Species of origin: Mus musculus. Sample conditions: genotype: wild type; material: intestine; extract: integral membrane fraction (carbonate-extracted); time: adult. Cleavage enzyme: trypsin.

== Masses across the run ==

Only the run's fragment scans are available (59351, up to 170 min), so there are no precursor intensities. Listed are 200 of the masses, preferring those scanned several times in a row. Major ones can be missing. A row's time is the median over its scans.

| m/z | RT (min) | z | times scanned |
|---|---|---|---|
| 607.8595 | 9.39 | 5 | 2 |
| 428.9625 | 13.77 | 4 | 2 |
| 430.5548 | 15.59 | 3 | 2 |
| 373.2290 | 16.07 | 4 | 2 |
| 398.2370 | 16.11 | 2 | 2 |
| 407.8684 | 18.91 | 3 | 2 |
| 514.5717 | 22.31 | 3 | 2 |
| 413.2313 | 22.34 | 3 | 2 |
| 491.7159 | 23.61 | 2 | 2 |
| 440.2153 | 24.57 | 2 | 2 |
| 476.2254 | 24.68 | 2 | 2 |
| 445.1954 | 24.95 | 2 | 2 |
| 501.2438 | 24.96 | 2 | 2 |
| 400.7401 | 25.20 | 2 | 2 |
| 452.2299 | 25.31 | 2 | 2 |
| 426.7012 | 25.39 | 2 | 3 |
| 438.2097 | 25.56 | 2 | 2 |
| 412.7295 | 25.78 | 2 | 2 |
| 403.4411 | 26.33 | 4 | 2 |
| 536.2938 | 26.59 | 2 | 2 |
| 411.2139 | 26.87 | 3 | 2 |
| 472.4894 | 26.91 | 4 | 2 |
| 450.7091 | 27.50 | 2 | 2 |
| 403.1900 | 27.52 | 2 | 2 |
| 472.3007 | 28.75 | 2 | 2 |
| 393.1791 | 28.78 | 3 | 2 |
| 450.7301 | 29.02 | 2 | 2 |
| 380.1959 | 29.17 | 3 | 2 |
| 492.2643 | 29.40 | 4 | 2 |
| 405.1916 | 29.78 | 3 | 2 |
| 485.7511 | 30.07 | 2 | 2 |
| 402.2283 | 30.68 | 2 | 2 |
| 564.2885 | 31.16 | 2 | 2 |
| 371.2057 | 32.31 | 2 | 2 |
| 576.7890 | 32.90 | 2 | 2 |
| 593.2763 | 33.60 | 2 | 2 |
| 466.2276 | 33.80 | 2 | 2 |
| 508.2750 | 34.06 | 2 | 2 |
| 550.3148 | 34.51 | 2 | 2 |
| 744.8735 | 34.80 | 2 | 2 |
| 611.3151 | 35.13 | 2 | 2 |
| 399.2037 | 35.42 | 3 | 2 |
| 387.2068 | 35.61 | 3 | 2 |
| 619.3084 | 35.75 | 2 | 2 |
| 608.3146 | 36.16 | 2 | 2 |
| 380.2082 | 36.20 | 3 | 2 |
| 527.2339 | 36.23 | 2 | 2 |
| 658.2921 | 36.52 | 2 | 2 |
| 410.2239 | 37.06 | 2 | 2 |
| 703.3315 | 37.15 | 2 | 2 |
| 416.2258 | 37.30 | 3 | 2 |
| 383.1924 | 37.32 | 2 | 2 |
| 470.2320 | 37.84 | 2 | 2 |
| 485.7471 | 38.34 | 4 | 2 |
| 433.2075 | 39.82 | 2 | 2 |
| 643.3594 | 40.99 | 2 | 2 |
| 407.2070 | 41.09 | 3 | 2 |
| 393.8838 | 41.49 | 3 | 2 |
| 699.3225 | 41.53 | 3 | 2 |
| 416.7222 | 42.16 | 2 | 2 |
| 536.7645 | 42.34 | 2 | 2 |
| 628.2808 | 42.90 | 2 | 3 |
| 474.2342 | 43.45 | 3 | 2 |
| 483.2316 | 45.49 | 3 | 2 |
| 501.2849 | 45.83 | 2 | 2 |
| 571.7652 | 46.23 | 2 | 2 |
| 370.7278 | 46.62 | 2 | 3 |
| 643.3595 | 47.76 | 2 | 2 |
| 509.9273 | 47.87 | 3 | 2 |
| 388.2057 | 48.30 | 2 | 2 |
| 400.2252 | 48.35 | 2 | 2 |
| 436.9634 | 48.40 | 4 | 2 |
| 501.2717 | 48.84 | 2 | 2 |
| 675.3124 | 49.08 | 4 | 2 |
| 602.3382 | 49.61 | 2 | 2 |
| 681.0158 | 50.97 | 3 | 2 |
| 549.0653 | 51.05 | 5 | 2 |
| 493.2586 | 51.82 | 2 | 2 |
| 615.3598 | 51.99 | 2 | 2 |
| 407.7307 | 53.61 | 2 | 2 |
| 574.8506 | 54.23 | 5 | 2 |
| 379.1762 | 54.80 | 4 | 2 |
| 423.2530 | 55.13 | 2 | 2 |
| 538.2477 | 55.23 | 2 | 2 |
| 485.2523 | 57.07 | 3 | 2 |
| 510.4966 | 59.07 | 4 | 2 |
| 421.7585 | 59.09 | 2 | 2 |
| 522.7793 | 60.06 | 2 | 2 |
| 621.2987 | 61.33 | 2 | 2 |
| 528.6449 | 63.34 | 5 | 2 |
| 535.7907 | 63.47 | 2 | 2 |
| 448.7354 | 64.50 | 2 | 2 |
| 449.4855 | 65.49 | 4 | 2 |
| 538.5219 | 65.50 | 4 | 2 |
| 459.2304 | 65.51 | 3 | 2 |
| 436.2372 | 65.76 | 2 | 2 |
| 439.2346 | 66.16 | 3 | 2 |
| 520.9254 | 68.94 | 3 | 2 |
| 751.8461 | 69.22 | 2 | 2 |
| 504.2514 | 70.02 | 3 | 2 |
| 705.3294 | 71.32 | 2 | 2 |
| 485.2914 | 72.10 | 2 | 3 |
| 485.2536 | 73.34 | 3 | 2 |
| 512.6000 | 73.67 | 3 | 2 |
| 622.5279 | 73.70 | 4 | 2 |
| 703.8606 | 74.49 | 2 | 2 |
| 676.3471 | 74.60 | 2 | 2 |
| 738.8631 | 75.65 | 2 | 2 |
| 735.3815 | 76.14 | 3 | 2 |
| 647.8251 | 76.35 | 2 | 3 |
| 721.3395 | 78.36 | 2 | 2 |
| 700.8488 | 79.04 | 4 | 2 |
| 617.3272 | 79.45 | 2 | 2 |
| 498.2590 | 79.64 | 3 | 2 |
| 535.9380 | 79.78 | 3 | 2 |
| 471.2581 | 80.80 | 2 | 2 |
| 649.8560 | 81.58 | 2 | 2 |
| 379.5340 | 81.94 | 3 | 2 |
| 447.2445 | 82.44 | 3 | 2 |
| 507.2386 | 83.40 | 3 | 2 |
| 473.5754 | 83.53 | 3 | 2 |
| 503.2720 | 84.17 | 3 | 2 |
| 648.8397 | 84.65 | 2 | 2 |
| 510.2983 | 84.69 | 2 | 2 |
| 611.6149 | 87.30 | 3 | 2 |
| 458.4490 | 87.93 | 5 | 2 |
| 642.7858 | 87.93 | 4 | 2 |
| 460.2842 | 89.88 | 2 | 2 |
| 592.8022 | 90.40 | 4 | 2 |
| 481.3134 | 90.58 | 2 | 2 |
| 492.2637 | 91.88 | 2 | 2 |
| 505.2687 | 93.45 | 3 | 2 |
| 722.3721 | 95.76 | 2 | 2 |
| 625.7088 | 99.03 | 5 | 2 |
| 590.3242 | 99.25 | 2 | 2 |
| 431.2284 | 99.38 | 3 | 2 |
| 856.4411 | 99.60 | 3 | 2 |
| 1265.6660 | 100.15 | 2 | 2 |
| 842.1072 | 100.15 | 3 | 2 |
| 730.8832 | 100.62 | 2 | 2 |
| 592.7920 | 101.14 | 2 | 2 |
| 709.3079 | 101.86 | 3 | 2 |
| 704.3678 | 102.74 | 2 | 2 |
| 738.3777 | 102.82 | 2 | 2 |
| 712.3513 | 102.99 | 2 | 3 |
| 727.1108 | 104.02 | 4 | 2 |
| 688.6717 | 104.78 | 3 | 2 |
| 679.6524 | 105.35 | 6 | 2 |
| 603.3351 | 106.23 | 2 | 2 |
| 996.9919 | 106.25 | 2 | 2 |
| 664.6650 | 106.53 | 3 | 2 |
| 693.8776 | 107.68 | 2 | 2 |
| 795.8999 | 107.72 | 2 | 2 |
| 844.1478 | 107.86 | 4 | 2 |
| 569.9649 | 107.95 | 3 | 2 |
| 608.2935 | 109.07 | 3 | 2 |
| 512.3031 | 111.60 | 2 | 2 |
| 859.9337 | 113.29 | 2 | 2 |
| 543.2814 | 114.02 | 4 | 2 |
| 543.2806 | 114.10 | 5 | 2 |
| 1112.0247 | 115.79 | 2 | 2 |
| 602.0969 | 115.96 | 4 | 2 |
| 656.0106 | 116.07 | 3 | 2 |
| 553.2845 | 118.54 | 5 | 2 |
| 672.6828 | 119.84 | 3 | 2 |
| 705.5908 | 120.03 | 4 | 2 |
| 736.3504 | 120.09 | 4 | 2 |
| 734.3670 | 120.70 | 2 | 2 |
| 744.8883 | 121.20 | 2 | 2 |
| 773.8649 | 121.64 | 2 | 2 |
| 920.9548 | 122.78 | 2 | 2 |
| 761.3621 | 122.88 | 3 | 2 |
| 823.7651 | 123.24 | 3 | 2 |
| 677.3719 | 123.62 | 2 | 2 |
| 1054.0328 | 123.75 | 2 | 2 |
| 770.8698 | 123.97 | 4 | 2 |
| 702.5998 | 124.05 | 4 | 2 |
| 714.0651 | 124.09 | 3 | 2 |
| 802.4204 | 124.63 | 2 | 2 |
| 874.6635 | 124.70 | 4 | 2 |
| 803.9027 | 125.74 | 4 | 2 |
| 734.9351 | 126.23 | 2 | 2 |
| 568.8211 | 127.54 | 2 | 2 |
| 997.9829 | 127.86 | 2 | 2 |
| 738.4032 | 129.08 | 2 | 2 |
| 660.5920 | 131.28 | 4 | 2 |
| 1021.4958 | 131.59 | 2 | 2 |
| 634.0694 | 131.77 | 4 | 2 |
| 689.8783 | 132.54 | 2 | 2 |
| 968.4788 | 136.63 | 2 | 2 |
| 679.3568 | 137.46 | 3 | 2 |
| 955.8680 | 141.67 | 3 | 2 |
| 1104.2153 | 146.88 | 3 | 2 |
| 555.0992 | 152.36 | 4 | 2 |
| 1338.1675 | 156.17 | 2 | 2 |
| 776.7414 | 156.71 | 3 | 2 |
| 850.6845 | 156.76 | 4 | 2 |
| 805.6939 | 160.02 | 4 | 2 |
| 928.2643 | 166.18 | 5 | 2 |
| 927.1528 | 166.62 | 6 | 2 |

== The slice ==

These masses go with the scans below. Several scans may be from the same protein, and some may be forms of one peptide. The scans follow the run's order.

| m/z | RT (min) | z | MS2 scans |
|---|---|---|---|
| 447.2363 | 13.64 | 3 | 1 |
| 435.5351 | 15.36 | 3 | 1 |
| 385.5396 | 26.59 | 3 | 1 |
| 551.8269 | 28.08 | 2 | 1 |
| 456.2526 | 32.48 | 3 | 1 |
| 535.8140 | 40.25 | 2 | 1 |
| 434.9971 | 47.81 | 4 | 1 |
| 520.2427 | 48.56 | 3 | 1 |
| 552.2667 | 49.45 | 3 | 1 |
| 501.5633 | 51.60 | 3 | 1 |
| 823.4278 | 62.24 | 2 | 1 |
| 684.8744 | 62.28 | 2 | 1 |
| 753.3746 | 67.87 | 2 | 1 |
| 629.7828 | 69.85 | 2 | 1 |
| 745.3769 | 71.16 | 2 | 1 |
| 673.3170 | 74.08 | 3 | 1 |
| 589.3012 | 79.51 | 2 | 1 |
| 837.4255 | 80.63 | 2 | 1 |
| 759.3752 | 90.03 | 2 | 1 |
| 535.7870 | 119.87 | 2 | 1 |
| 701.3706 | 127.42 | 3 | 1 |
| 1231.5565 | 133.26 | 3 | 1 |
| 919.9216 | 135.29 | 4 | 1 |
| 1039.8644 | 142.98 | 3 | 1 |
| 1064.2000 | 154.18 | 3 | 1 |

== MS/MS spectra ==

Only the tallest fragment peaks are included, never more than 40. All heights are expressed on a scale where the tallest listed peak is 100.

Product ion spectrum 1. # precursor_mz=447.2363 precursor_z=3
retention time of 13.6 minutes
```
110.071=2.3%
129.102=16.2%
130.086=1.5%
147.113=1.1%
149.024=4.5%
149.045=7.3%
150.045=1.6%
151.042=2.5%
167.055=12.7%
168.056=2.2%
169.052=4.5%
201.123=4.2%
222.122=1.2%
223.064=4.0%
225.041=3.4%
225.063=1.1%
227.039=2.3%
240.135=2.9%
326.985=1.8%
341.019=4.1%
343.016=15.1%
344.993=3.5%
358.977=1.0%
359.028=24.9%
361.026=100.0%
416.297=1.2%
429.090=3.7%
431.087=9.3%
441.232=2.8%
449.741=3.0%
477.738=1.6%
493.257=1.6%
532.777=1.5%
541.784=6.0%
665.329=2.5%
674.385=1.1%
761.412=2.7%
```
Peptide: EKPSHSEEIRK
Probability: 0.90
Lower-ranked matches: none
Source protein: Cell cycle progression protein 1 (Ccpg1, Q640L3)
Identified fragments:
147.113 → y1
416.297 → y3
674.385 → y5
761.412 → y6
449.741 → y7(2+)
493.257 → y8(2+)
541.784 → y9(2+)
129.102 → y1-18
130.086 → y1-17
532.777 → y9-18(2+)
240.135 → b2-18
441.232 → precursor-18(3+)
110.071 → imm. H

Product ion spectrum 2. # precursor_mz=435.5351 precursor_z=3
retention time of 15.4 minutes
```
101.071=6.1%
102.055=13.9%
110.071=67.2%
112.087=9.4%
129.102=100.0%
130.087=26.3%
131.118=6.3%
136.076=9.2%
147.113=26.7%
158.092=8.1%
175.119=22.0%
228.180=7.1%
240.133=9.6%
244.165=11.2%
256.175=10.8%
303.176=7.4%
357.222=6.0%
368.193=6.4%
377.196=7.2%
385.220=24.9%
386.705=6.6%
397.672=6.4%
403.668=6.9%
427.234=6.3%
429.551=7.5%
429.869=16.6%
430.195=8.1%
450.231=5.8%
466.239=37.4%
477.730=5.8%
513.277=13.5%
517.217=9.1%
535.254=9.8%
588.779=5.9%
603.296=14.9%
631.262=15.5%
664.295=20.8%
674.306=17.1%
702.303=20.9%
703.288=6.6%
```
Peptide: REC(+71.04)GNAHYQR
Probability: 0.70
Lower-ranked matches: none
Source protein: Peptidyl-prolyl cis-trans isomerase FKBP8 (Fkbp8, O35465), if the peptide is right
Identified fragments:
175.119 → y1
303.176 → y2
466.239 → y3
603.296 → y4
517.217 → b4
631.262 → b5
702.303 → b6
158.092 → y1-17
674.306 → a6
101.071 → imm. Q
102.055 → imm. E
110.071 → imm. H
112.087 → imm. R-17
136.076 → imm. Y

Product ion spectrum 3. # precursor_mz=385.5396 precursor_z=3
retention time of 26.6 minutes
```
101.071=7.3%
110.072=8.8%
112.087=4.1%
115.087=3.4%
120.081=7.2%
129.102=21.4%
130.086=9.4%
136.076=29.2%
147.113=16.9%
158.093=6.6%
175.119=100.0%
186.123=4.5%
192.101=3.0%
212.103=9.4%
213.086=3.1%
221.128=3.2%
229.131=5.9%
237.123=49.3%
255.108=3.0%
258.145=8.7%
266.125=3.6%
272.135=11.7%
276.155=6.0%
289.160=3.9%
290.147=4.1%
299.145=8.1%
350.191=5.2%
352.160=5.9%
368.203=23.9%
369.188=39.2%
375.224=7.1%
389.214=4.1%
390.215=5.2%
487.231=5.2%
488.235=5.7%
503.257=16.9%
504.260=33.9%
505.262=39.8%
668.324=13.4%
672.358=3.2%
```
Peptide: KYSSTNVVEK
Probability: 0.90
Lower-ranked matches: none
Source protein: B-cell receptor-associated protein 29 (Bcap29, Q61334)
Identified fragments:
147.113 → y1
276.155 → y2
375.224 → y3
129.102 → y1-18
130.086 → y1-17
258.145 → y2-18
672.358 → y6-17
136.076 → imm. Y

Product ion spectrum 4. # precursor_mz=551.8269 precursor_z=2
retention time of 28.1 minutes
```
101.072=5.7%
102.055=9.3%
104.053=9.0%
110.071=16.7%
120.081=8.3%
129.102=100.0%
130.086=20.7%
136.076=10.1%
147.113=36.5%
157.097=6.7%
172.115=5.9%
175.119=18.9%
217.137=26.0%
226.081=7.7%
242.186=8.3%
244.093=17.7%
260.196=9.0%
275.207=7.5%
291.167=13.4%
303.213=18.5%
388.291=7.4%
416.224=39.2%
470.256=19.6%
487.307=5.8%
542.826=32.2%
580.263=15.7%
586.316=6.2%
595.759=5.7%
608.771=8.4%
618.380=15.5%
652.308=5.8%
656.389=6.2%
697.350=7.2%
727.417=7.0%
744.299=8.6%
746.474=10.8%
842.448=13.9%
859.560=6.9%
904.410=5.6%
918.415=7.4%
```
Peptide: ENLKTELKK
Probability: 0.99
Lower-ranked matches: none
Source protein: B-cell receptor-associated protein 29 (Bcap29, Q61334)
Identified fragments:
147.113 → y1
275.207 → y2
388.291 → y3
618.380 → y5
746.474 → y6
859.560 → y7
487.307 → y8(2+)
244.093 → b2
586.316 → b5
129.102 → y1-18
130.086 → y1-17
226.081 → b2-18
697.350 → b6-18
470.256 → b8-17(2+)
102.055 → a1
542.826 → precursor-18(2+)

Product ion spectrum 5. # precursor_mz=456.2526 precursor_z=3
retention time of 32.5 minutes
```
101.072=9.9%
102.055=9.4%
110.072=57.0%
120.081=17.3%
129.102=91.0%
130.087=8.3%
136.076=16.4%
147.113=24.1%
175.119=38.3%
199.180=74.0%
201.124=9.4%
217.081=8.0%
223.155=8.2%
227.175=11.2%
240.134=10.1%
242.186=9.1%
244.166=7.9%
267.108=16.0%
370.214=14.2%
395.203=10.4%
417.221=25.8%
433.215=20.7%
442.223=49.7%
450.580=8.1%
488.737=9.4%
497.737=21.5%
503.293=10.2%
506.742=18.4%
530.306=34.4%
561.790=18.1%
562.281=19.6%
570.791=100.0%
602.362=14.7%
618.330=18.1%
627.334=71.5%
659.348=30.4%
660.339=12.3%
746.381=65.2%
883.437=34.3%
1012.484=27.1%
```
Peptide: LLKEHSELQNR
Probability: 0.99
Lower-ranked matches: none
Source protein: B-cell receptor-associated protein 29 (Bcap29, Q61334)
Identified fragments:
175.119 → y1
417.221 → y3
530.306 → y4
659.348 → y5
746.381 → y6
883.437 → y7
442.223 → y7(2+)
1012.484 → y8
506.742 → y8(2+)
570.791 → y9(2+)
627.334 → y10(2+)
227.175 → b2
433.215 → y7-18(2+)
497.737 → y8-18(2+)
561.790 → y9-18(2+)
562.281 → y9-17(2+)
618.330 → y10-18(2+)
199.180 → a2
450.580 → precursor-17(3+)
217.081 → int(SE)
242.186 → int(LK)
267.108 → int(EH)
395.203 → int(KEH)
101.072 → imm. Q
102.055 → imm. E
110.072 → imm. H

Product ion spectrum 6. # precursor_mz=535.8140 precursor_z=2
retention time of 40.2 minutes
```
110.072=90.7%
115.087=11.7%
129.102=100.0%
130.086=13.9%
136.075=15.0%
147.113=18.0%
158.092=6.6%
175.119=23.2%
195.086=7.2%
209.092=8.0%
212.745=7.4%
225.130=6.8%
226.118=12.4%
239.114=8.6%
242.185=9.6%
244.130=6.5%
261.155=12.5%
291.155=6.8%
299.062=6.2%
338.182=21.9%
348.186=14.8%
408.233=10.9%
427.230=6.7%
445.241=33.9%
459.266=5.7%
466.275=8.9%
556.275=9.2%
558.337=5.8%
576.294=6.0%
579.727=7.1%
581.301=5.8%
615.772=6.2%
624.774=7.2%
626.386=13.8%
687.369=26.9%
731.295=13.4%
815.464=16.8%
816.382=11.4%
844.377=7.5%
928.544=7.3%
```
Peptide: AALKLEPSNK
Probability: 0.99
Lower-ranked matches: none
Source protein: Peptidyl-prolyl cis-trans isomerase FKBP8 (Fkbp8, O35465)
Identified fragments:
147.113 → y1
261.155 → y2
348.186 → y3
445.241 → y4
687.369 → y6
815.464 → y7
408.233 → y7(2+)
928.544 → y8
626.386 → b6
129.102 → y1-18
130.086 → y1-17
244.130 → y2-17
427.230 → y4-18
556.275 → y5-18
115.087 → a2

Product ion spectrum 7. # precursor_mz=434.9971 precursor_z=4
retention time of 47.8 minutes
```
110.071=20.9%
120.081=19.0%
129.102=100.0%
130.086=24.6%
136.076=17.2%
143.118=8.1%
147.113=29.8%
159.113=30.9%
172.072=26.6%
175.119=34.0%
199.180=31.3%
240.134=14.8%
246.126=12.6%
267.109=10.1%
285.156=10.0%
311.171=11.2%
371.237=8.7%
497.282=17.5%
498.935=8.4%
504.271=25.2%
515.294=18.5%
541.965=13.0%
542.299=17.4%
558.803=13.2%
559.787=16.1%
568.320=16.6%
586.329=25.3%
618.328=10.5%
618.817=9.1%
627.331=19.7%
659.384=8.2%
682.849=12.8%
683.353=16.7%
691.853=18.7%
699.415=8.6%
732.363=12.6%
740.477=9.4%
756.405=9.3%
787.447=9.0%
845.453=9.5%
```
Compared with scan 5, this peptide measures about 370.22 Da heavier. Moved by the same mass, divided by the ion's charge: scan 5's y3 to 787.447 (y6 here), y7(2+) to 627.331 (y10(2+) here), y8(2+) to 691.853 (y11(2+) here).
Peptide: LLKEHSELQNRLEK
Probability: 0.99
Lower-ranked matches: none
Source protein: B-cell receptor-associated protein 29 (Bcap29, Q61334)
Identified fragments:
147.113 → y1
659.384 → y5
787.447 → y6
558.803 → y9(2+)
627.331 → y10(2+)
691.853 → y11(2+)
504.271 → y12(3+)
541.965 → y13(3+)
129.102 → y1-18
130.086 → y1-17
618.328 → y10-18(2+)
618.817 → y10-17(2+)
682.849 → y11-18(2+)
199.180 → a2
110.071 → imm. H
542.299 → y13(3+)+i
683.353 → y11-18(2+)+i

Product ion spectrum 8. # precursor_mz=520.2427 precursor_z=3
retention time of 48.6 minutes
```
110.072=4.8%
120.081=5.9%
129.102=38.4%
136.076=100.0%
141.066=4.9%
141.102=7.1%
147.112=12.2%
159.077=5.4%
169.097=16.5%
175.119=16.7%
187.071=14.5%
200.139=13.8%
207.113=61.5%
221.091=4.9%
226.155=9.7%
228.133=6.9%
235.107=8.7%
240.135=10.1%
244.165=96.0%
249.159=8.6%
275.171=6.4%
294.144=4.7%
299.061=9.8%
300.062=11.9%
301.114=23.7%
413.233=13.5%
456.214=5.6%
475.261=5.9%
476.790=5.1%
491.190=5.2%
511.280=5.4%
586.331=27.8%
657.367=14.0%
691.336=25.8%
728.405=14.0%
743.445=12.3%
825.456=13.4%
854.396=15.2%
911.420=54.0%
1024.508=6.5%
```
Peptide: AYGENIGYSEK(+57.02)DR
Probability: 0.70
Lower-ranked matches: AYGENIGYSEKD(+57.02)R - 0.05
Too few site-determining ions to place the modification firmly.
Source protein: Sodium/potassium-transporting ATPase subunit beta-1 (Atp1b1, P14094), if the peptide is right
Identified fragments for the leading candidate:
175.119 → y1
475.261 → y3
691.336 → y5
854.396 → y6
911.420 → y7
456.214 → y7(2+)
1024.508 → y8
235.107 → b2
294.144 → y4-17(2+)
207.113 → a2
159.077 → int(GE-28)
187.071 → int(GE)
200.139 → int(NI-28)
221.091 → int(YG)
228.133 → int(NI)
301.114 → int(GEN)
136.076 → imm. Y

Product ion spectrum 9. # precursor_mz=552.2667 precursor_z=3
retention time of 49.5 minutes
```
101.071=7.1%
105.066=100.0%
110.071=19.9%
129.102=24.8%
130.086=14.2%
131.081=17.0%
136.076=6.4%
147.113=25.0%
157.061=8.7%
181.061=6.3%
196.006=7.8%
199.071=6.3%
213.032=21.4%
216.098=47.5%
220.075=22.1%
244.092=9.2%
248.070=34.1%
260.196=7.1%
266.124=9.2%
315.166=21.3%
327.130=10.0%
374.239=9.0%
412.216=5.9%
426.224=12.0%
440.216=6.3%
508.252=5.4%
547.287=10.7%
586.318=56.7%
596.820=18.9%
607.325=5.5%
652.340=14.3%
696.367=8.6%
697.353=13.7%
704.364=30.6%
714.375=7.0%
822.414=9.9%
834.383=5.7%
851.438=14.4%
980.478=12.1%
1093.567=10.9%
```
Peptide: SC(+57.02)SQVLEHQPDNIK
Probability: 0.99
Lower-ranked matches: none
Source protein: Peptidyl-prolyl cis-trans isomerase FKBP8 (Fkbp8, O35465)
Identified fragments:
147.113 → y1
260.196 → y2
374.239 → y3
586.318 → y5
714.375 → y6
851.438 → y7
426.224 → y7(2+)
980.478 → y8
1093.567 → y9
547.287 → y9(2+)
596.820 → y10(2+)
704.364 → y12(2+)
248.070 → b2
129.102 → y1-18
130.086 → y1-17
696.367 → y6-18
697.353 → y6-17
652.340 → y11-17(2+)
220.075 → a2
216.098 → int(SQ)
266.124 → int(HQ)
315.166 → int(SQV)
327.130 → int(PDN)
440.216 → int(PDNI)
508.252 → int(LEHQ)
101.071 → imm. Q
110.071 → imm. H

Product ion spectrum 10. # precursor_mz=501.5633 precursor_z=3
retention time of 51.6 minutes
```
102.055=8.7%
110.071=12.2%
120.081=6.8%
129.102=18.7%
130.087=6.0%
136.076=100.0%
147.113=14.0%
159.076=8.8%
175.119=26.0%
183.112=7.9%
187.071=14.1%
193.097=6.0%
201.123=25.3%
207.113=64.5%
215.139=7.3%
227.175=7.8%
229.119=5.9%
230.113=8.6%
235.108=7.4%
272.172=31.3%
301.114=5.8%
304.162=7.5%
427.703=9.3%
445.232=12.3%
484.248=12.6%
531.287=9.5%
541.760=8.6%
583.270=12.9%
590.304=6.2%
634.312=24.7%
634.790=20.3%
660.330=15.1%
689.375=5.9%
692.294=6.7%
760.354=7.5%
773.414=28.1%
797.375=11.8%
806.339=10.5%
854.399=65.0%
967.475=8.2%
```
Peptide: AYGEN(+0.98)IGYSEKDR
Probability: 0.99
Lower-ranked matches: none
Source protein: Sodium/potassium-transporting ATPase subunit beta-1 (Atp1b1, P14094)
Identified fragments:
175.119 → y1
634.312 → y5
797.375 → y6
854.399 → y7
427.703 → y7(2+)
967.475 → y8
484.248 → y8(2+)
541.760 → y9(2+)
634.790 → y11(2+)
235.108 → b2
207.113 → a2
159.076 → int(GE-28)
187.071 → int(GE)
201.123 → int(N(+0.98)I-28)
229.119 → int(N(+0.98)I)
102.055 → imm. E
136.076 → imm. Y

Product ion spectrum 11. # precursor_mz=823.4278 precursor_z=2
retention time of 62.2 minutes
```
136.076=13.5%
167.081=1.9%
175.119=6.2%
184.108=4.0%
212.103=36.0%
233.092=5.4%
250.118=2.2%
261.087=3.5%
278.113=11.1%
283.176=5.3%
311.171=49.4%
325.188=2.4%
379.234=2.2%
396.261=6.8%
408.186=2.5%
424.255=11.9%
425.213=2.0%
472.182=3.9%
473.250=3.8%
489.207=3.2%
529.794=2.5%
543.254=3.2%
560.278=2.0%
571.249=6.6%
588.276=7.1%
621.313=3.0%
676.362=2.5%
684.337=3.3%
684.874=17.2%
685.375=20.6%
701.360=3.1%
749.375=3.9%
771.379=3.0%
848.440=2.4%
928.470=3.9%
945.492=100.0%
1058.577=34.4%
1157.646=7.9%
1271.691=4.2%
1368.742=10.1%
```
Peptide: YNPNVLPVQC(+57.02)TGKR
Probability: 0.99
Lower-ranked matches: none
Source protein: Sodium/potassium-transporting ATPase subunit beta-1 (Atp1b1, P14094)
Identified fragments:
175.119 → y1
621.313 → y5
749.375 → y6
848.440 → y7
945.492 → y8
473.250 → y8(2+)
1058.577 → y9
529.794 → y9(2+)
1157.646 → y10
1271.691 → y11
1368.742 → y12
684.874 → y12(2+)
278.113 → b2
489.207 → b4
588.276 → b5
701.360 → b6
928.470 → y8-17
676.362 → y12-17(2+)
261.087 → b2-17
472.182 → b4-17
571.249 → b5-17
684.337 → b6-17
250.118 → a2
184.108 → int(NP-28)
212.103 → int(NP)
311.171 → int(PNV)
325.188 → int(PVQ)
424.255 → int(PNVL)
425.213 → int(NPNV)
136.076 → imm. Y
685.375 → y12(2+)+i

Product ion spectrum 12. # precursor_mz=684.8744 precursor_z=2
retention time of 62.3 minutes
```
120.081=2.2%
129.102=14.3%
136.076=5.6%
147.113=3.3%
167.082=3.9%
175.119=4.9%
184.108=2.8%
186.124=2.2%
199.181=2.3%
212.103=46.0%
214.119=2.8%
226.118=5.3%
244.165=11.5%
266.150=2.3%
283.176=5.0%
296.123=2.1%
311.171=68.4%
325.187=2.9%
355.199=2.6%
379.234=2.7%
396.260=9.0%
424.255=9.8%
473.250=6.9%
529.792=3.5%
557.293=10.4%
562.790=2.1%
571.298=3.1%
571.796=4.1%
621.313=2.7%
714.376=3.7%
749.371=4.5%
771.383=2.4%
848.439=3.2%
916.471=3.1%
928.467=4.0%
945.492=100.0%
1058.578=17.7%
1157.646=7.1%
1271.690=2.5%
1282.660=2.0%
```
Compared with scan 11, this peptide measures about 277.11 Da lighter. Shared peaks include that scan's y6, y7, y8, y8(2+), y9, y9(2+), y10 and y11. Moved by the same mass: that scan's b4 to 212.103 (b2 here), b5 to 311.171 (b3 here), b6 to 424.255 (b4 here).
Peptide: PNVLPVQC(+57.02)TGKR
Probability: 0.99
Lower-ranked matches: none
Source protein: Sodium/potassium-transporting ATPase subunit beta-1 (Atp1b1, P14094)
Identified fragments:
175.119 → y1
621.313 → y5
749.371 → y6
848.439 → y7
945.492 → y8
473.250 → y8(2+)
1058.578 → y9
529.792 → y9(2+)
1157.646 → y10
1271.690 → y11
212.103 → b2
311.171 → b3
424.255 → b4
928.467 → y8-17
184.108 → a2
283.176 → a3
396.260 → a4
186.124 → int(GK)
214.119 → int(NV)
325.187 → int(PVQ)

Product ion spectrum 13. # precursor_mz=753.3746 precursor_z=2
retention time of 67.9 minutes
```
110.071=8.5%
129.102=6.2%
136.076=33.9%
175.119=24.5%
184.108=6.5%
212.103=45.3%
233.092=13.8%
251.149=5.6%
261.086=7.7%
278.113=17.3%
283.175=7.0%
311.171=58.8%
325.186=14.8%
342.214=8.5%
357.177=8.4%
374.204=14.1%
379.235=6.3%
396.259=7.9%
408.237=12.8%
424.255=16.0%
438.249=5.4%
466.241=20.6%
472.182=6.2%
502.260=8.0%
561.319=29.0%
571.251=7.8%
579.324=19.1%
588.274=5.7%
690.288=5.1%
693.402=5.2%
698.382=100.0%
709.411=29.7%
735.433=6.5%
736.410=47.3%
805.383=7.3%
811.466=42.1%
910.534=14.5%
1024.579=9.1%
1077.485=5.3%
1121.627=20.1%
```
Peptide: unidentified

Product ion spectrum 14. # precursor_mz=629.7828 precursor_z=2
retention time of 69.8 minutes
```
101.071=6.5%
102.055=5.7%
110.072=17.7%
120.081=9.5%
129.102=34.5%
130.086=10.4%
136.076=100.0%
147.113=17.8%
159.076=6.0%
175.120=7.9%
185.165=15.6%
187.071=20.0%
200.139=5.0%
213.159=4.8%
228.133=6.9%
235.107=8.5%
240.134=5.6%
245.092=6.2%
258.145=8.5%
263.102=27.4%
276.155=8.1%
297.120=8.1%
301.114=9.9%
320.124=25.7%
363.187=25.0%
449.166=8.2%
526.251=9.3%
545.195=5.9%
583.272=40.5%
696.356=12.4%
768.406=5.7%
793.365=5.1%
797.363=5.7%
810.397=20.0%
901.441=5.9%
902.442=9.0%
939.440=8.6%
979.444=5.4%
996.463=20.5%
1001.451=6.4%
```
Peptide: (+27.99)-AYGENIGYSEK
Probability: 0.85
Lower-ranked matches: none
Source protein: Sodium/potassium-transporting ATPase subunit beta-1 (Atp1b1, P14094)
Identified fragments:
147.113 → y1
276.155 → y2
363.187 → y3
526.251 → y4
583.272 → y5
696.356 → y6
810.397 → y7
939.440 → y8
996.463 → y9
263.102 → b2
320.124 → b3
449.166 → b4
129.102 → y1-18
130.086 → y1-17
258.145 → y2-18
793.365 → y7-17
979.444 → y9-17
245.092 → b2-18
545.195 → b5-18
235.107 → a2
159.076 → int(GE-28)
187.071 → int(GE)
200.139 → int(NI-28)
228.133 → int(NI)
301.114 → int(GEN)
102.055 → imm. E
136.076 → imm. Y

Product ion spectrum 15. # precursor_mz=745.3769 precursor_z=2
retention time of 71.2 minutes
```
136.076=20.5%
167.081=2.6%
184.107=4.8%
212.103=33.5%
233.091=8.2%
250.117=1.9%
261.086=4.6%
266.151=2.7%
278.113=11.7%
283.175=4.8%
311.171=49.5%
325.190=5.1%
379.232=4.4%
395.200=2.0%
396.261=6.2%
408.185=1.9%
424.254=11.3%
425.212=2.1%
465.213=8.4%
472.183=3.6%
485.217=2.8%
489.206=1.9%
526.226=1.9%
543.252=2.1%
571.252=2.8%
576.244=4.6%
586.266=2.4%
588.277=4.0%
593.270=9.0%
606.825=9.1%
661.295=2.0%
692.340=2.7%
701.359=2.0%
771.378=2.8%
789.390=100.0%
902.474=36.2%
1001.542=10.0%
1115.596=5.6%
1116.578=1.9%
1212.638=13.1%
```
Against scan 11, this peptide measures about 156.10 Da lighter. Recurring here: that scan's b2, b4, b5 and b6. Moved by the same mass, divided by the ion's charge: that scan's y5 to 465.213 (y4 here), y6 to 593.270 (y5 here), y7 to 692.340 (y6 here), y8 to 789.390 (y7 here), y8(2+) to 395.200 (y7(2+) here).
Peptide: YNPNVLPVQC(+57.02)TGK
Probability: 0.99
Lower-ranked matches: none
Source protein: Sodium/potassium-transporting ATPase subunit beta-1 (Atp1b1, P14094)
Identified fragments:
465.213 → y4
593.270 → y5
692.340 → y6
789.390 → y7
395.200 → y7(2+)
902.474 → y8
1001.542 → y9
1115.596 → y10
1212.638 → y11
606.825 → y11(2+)
278.113 → b2
489.206 → b4
588.277 → b5
701.359 → b6
576.244 → y5-17
771.378 → y7-18
261.086 → b2-17
472.183 → b4-17
571.252 → b5-17
250.117 → a2
184.107 → int(NP-28)
212.103 → int(NP)
311.171 → int(PNV)
424.254 → int(PNVL)
425.212 → int(NPNV)
485.217 → int(PVQC(+57.02))
586.266 → int(PVQC(+57.02)T)
136.076 → imm. Y

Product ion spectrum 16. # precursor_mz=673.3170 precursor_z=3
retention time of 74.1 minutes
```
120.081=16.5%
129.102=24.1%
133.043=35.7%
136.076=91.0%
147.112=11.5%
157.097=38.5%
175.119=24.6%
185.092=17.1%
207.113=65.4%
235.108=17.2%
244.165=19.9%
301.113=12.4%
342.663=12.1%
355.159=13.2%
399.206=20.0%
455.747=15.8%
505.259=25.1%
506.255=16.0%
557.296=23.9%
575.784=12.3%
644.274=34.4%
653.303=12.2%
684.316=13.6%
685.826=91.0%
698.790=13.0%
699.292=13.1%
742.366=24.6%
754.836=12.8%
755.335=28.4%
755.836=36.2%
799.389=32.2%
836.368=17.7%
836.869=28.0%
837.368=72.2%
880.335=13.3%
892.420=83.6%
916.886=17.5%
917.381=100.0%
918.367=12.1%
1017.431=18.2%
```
Peptide: AYGENIGYS(+27.99)EKDRFQGR
Probability: 0.30
Lower-ranked matches: AYGENIGYSEK(+27.99)DRFQGR - 0.05
Too few site-determining ions to place the modification firmly.
Source protein: Sodium/potassium-transporting ATPase subunit beta-1 (Atp1b1, P14094), if the peptide is right
Identified fragments for the leading candidate:
175.119 → y1
575.784 → y9(2+)
685.826 → y11(2+)
742.366 → y12(2+)
799.389 → y13(2+)
892.420 → y15(2+)
235.108 → b2
207.113 → a2
301.113 → int(GEN)
120.081 → imm. F
136.076 → imm. Y

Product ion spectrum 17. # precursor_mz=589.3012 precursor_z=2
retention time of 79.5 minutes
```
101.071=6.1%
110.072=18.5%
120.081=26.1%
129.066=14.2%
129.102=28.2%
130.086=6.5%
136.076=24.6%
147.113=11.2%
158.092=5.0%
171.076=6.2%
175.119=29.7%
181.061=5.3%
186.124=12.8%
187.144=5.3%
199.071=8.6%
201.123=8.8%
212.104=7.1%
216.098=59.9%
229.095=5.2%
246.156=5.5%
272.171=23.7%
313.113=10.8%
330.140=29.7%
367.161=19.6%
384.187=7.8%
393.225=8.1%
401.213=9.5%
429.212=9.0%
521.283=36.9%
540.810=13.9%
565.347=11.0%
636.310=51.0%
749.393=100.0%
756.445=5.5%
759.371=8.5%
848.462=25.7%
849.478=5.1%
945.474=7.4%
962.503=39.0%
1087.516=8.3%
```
Peptide: TNNVIDQFAR
Probability: 0.99
Lower-ranked matches: none
Source protein: Protein O-mannosyl-transferase TMEM260 (Tmem260, Q8BMD6)
Identified fragments:
175.119 → y1
246.156 → y2
393.225 → y3
521.283 → y4
636.310 → y5
749.393 → y6
848.462 → y7
962.503 → y8
216.098 → b2
330.140 → b3
429.212 → b4
158.092 → y1-17
945.474 → y8-17
199.071 → b2-17
313.113 → b3-17
401.213 → a4
229.095 → int(NN)
101.071 → imm. Q
120.081 → imm. F

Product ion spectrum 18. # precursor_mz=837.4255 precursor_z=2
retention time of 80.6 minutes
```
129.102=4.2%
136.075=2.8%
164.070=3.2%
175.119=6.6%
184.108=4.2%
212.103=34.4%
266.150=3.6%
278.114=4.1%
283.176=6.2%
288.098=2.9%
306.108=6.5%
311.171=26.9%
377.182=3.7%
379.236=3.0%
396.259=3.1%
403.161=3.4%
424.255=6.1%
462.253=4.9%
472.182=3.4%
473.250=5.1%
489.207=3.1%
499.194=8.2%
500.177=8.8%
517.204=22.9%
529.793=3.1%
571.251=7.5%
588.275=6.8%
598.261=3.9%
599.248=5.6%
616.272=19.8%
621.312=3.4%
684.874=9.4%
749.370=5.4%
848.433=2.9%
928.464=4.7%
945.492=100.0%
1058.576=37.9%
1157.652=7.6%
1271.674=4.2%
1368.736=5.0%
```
Against scan 11, the neutral mass is about 28.00 Da heavier. Shared peaks include that scan's y7, y8, y8(2+), y9, y9(2+), y10, y12 and y12(2+). Shifted by that mass: scan 11's b2 to 306.108, b4 to 517.204, b5 to 616.272.
Peptide: (+27.99)-YNPNVLPVQC(+57.02)TGKR
Probability: 0.60
Lower-ranked matches: none
Source protein: Sodium/potassium-transporting ATPase subunit beta-1 (Atp1b1, P14094), if the peptide is right
Identified fragments:
175.119 → y1
621.312 → y5
749.370 → y6
848.433 → y7
945.492 → y8
473.250 → y8(2+)
1058.576 → y9
529.793 → y9(2+)
1157.652 → y10
1368.736 → y12
684.874 → y12(2+)
306.108 → b2
403.161 → b3
517.204 → b4
616.272 → b5
928.464 → y8-17
288.098 → b2-18
499.194 → b4-18
500.177 → b4-17
598.261 → b5-18
599.248 → b5-17
164.070 → a1
278.114 → a2
489.207 → a4
588.275 → a5
184.108 → int(NP-28)
212.103 → int(NP)
311.171 → int(PNV)
424.255 → int(PNVL)
136.075 → imm. Y

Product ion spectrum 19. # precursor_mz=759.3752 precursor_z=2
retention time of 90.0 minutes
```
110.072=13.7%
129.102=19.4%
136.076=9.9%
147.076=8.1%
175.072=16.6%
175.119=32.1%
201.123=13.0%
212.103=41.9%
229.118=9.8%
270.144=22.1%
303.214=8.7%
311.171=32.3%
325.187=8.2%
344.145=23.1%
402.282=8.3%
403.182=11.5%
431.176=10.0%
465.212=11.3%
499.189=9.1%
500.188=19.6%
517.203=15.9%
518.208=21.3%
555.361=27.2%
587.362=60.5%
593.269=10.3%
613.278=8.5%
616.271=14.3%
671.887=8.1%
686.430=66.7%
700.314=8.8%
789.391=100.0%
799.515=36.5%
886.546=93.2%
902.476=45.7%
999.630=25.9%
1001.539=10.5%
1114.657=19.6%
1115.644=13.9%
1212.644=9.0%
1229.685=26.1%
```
Compared with scan 15, the neutral mass is about 28.00 Da heavier. Recurring here: that scan's y4, y5, y7, y8, y9 and y11. Moved by the same mass: that scan's b4 to 517.203, b5 to 616.271.
Peptide: (+27.99)-YNPNVLPVQC(+57.02)TGK
Probability: 0.90
Lower-ranked matches: none
Source protein: Sodium/potassium-transporting ATPase subunit beta-1 (Atp1b1, P14094)
Identified fragments:
465.212 → y4
593.269 → y5
789.391 → y7
902.476 → y8
1001.539 → y9
1212.644 → y11
517.203 → b4
616.271 → b5
129.102 → y1-18
499.189 → b4-18
311.171 → int(PNV)
325.187 → int(PVQ)
136.076 → imm. Y

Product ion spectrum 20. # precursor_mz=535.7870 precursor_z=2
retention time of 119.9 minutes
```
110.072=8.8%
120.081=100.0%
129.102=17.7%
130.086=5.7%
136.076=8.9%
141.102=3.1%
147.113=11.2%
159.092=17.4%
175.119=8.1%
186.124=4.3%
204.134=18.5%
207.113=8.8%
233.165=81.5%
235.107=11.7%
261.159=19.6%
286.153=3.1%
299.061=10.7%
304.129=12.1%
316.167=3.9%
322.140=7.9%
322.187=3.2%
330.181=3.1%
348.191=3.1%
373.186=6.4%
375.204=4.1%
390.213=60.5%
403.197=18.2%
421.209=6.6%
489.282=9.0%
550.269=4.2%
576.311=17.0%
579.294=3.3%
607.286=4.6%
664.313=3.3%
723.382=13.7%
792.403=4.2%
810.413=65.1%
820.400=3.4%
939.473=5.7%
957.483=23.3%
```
Peptide: IFSFSVWGK
Probability: 0.99
Lower-ranked matches: none
Source protein: B-cell receptor-associated protein 29 (Bcap29, Q61334)
Identified fragments:
147.113 → y1
204.134 → y2
390.213 → y3
489.282 → y4
576.311 → y5
723.382 → y6
810.413 → y7
957.483 → y8
261.159 → b2
348.191 → b3
129.102 → y1-18
130.086 → y1-17
186.124 → y2-18
373.186 → y3-17
792.403 → y7-18
939.473 → y8-18
330.181 → b3-18
233.165 → a2
207.113 → int(FS-28)
235.107 → int(FS)
286.153 → int(VW)
304.129 → int(SFS-18)
322.140 → int(SFS)
421.209 → int(SFSV)
120.081 → imm. F
159.092 → imm. W

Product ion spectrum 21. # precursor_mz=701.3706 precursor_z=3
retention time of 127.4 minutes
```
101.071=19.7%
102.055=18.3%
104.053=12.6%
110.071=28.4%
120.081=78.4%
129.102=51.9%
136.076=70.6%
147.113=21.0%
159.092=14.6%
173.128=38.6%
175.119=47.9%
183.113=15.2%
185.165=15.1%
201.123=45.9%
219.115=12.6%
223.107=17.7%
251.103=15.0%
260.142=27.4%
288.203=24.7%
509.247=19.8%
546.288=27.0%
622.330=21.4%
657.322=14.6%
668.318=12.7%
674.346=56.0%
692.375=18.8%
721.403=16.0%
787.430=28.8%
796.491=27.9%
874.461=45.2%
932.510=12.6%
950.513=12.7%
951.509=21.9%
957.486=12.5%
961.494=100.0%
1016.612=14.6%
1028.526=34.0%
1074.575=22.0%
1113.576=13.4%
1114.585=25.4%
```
Peptide: ISLEKEEQALSSLQEELR
Probability: 0.99
Lower-ranked matches: none
Source protein: Cell cycle progression protein 1 (Ccpg1, Q640L3)
Identified fragments:
175.119 → y1
288.203 → y2
546.288 → y4
674.346 → y5
787.430 → y6
874.461 → y7
961.494 → y8
1074.575 → y9
201.123 → b2
957.486 → b8
1028.526 → b9
657.322 → y5-17
183.113 → b2-18
173.128 → a2
101.071 → imm. Q
102.055 → imm. E

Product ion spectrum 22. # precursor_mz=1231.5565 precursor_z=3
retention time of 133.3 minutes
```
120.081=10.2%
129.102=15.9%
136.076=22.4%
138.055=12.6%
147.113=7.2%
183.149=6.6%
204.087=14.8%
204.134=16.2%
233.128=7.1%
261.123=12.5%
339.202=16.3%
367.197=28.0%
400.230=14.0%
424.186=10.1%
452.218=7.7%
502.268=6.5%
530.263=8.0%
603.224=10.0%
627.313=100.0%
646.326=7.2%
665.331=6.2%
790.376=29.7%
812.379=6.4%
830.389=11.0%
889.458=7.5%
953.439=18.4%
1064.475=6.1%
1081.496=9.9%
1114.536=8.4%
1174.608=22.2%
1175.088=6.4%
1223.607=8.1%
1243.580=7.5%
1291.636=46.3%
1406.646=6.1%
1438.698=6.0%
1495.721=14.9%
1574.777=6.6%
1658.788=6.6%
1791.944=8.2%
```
Peptide: DEDKDKVGNIEYFGM(+15.99)GGYYGFPLQYYPYYGK
Probability: 0.99
Lower-ranked matches: none
Source protein: Sodium/potassium-transporting ATPase subunit beta-1 (Atp1b1, P14094)
Identified fragments:
147.113 → y1
204.134 → y2
367.197 → y3
530.263 → y4
627.313 → y5
790.376 → y6
953.439 → y7
1081.496 → y8
1291.636 → y10
646.326 → y10(2+)
1438.698 → y11
1495.721 → y12
1658.788 → y13
603.224 → b5
830.389 → b7
1114.536 → b10
1243.580 → b11
1406.646 → b12
129.102 → y1-18
1064.475 → y8-17
812.379 → b7-18
233.128 → int(YP-28)
261.123 → int(YP)
339.202 → int(PLQ)
424.186 → int(YYP)
502.268 → int(PLQY)
665.331 → int(PLQYY)
120.081 → imm. F
136.076 → imm. Y

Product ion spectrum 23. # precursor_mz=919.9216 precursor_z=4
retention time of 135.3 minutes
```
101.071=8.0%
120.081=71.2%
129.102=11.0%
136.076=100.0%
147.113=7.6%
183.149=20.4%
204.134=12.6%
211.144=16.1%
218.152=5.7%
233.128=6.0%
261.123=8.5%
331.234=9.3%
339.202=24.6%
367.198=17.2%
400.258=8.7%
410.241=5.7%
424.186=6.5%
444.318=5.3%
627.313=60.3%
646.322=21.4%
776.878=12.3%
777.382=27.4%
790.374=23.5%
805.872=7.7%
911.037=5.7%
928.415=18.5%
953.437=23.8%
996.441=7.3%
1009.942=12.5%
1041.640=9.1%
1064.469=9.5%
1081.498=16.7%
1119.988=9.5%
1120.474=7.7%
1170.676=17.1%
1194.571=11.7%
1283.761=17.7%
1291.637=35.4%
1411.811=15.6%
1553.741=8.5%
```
Against scan 22, the neutral mass is about 15.99 Da lighter. The peaks in common include scan 22's y2, y3, y5, y6, y7, y8, y10 and y10(2+).
Peptide: DEDKDKVGNIEYFGMGGYYGFPLQYYPYYGK
Probability: 0.90
Lower-ranked matches: none
Source protein: Sodium/potassium-transporting ATPase subunit beta-1 (Atp1b1, P14094)
Identified fragments:
147.113 → y1
204.134 → y2
367.198 → y3
627.313 → y5
790.374 → y6
953.437 → y7
1081.498 → y8
1194.571 → y9
1291.637 → y10
646.322 → y10(2+)
805.872 → b14(2+)
928.415 → b17(2+)
1009.942 → b18(2+)
1119.988 → b20(2+)
129.102 → y1-18
1064.469 → y8-17
183.149 → int(PL-28)
211.144 → int(PL)
233.128 → int(YP-28)
261.123 → int(YP)
339.202 → int(PLQ)
424.186 → int(YYP)
101.071 → imm. Q
120.081 → imm. F
136.076 → imm. Y

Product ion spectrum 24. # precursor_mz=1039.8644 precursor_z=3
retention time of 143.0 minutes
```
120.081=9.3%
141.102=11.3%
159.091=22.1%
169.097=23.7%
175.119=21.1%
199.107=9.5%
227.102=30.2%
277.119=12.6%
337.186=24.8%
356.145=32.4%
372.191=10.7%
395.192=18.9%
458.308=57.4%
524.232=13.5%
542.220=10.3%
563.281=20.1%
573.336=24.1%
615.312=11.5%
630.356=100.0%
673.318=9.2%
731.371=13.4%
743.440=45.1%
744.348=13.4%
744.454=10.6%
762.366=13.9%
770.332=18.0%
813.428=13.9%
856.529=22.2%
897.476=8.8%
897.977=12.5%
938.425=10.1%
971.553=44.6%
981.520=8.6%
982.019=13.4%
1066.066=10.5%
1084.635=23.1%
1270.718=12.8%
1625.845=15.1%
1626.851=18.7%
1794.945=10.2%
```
Peptide: EFLAATEPEPAPAPAPEEWLDILGN(+0.98)GLLR
Probability: 0.99
Lower-ranked matches: none
Source protein: Peptidyl-prolyl cis-trans isomerase FKBP8 (Fkbp8, O35465)
Identified fragments:
175.119 → y1
458.308 → y4
573.336 → y5
630.356 → y6
743.440 → y7
856.529 → y8
971.553 → y9
1084.635 → y10
1270.718 → y11
1625.845 → y14
813.428 → y14(2+)
897.476 → y16(2+)
981.520 → y18(2+)
277.119 → b2
762.366 → b7
372.191 → b3-18
615.312 → b6-18
141.102 → int(PA-28)
169.097 → int(PA)
199.107 → int(EP-28)
227.102 → int(EP)
337.186 → int(PAPA)
356.145 → int(EPE)
395.192 → int(PEPA)
524.232 → int(PAPEE)
542.220 → int(PEEW)
563.281 → int(PEPAPA)
770.332 → int(PEEWLD)
120.081 → imm. F
159.091 → imm. W
897.977 → y16(2+)+i
982.019 → y18(2+)+i
1626.851 → y14+i

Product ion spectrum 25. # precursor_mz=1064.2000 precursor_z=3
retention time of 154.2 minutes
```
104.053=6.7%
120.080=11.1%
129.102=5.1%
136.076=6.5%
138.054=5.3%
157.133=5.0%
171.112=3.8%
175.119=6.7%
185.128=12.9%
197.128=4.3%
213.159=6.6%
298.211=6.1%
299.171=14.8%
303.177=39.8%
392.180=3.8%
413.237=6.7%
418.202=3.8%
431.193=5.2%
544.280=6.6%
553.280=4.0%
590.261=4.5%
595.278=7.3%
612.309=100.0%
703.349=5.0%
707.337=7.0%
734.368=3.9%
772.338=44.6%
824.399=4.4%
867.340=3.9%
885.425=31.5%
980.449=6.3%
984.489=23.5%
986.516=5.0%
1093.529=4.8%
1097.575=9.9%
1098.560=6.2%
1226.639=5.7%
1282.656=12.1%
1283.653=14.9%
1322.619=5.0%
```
Peptide: ALIDMYSEGILDLTEMIGQLVLC(+57.02)PPDQR
Probability: 0.99
Lower-ranked matches: none
Source protein: Glutathione S-transferase A1 (Gsta1, P13745)
Identified fragments:
175.119 → y1
303.177 → y2
418.202 → y3
612.309 → y5
772.338 → y6
885.425 → y7
984.489 → y8
1097.575 → y9
1282.656 → y11
185.128 → b2
298.211 → b3
413.237 → b4
544.280 → b5
707.337 → b6
980.449 → b9
1093.529 → b10
595.278 → y5-17
157.133 → a2
171.112 → int(GI)
213.159 → int(LV)
299.171 → int(IGQ)
431.193 → int(EMIG)
104.053 → imm. M
136.076 → imm. Y
1283.653 → y11+i

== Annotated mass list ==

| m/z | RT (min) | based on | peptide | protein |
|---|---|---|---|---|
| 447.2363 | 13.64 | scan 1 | EKPSHSEEIRK | Ccpg1 |
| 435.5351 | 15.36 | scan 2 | REC(+71.04)GNAHYQR (uncertain) | Fkbp8, if the peptide is right |
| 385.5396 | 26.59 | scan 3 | KYSSTNVVEK | Bcap29 |
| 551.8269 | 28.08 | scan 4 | ENLKTELKK | Bcap29 |
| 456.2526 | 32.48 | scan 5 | LLKEHSELQNR | Bcap29 |
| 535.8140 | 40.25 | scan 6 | AALKLEPSNK | Fkbp8 |
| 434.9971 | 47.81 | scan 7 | LLKEHSELQNRLEK | Bcap29 |
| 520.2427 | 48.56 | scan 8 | AYGENIGYSEK(+57.02)DR (uncertain) | Atp1b1, if the peptide is right |
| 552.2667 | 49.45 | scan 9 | SC(+57.02)SQVLEHQPDNIK | Fkbp8 |
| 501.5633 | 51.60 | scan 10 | AYGEN(+0.98)IGYSEKDR | Atp1b1 |
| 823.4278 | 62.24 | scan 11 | YNPNVLPVQC(+57.02)TGKR | Atp1b1 |
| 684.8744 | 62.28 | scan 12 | PNVLPVQC(+57.02)TGKR | Atp1b1 |
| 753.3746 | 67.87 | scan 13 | unknown | - |
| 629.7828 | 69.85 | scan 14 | (+27.99)-AYGENIGYSEK | Atp1b1 |
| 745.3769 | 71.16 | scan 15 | YNPNVLPVQC(+57.02)TGK | Atp1b1 |
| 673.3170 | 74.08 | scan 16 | AYGENIGYS(+27.99)EKDRFQGR (only a guess) | Atp1b1, if the peptide is right |
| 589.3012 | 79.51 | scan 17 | TNNVIDQFAR | Tmem260 |
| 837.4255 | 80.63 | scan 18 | (+27.99)-YNPNVLPVQC(+57.02)TGKR (uncertain) | Atp1b1, if the peptide is right |
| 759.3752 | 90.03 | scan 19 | (+27.99)-YNPNVLPVQC(+57.02)TGK | Atp1b1 |
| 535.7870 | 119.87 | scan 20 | IFSFSVWGK | Bcap29 |
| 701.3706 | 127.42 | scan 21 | ISLEKEEQALSSLQEELR | Ccpg1 |
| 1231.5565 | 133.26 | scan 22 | DEDKDKVGNIEYFGM(+15.99)GGYYGFPLQYYPYYGK | Atp1b1 |
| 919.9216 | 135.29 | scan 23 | DEDKDKVGNIEYFGMGGYYGFPLQYYPYYGK | Atp1b1 |
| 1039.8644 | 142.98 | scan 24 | EFLAATEPEPAPAPAPEEWLDILGN(+0.98)GLLR | Fkbp8 |
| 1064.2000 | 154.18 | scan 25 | ALIDMYSEGILDLTEMIGQLVLC(+57.02)PPDQR | Gsta1 |

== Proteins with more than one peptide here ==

- Scans 1 and 21: 2 peptides of Cell cycle progression protein 1 (Ccpg1, Q640L3). These scans cover residues 311-328 and 595-605 of its 753 residues.
- Scans 3, 4, 5, 7 and 20: 5 peptides of B-cell receptor-associated protein 29 (Bcap29, Q61334). These scans cover residues 35-43, 72-81, 184-192 and 221-234 of its 240 residues.
- Scans 6, 9 and 24: 3 peptides of Peptidyl-prolyl cis-trans isomerase FKBP8 (Fkbp8, O35465). These scans cover residues 65-93, 284-297 and 321-330 of its 402 residues. Scan 2 may belong here too.
- Scans 10, 11, 12, 14, 15, 19, 22 and 23: 6 peptides of Sodium/potassium-transporting ATPase subunit beta-1 (Atp1b1, P14094). These scans cover residues 205-249 and 279-291 of its 304 residues. Scans 8, 16 and 18 may belong here too.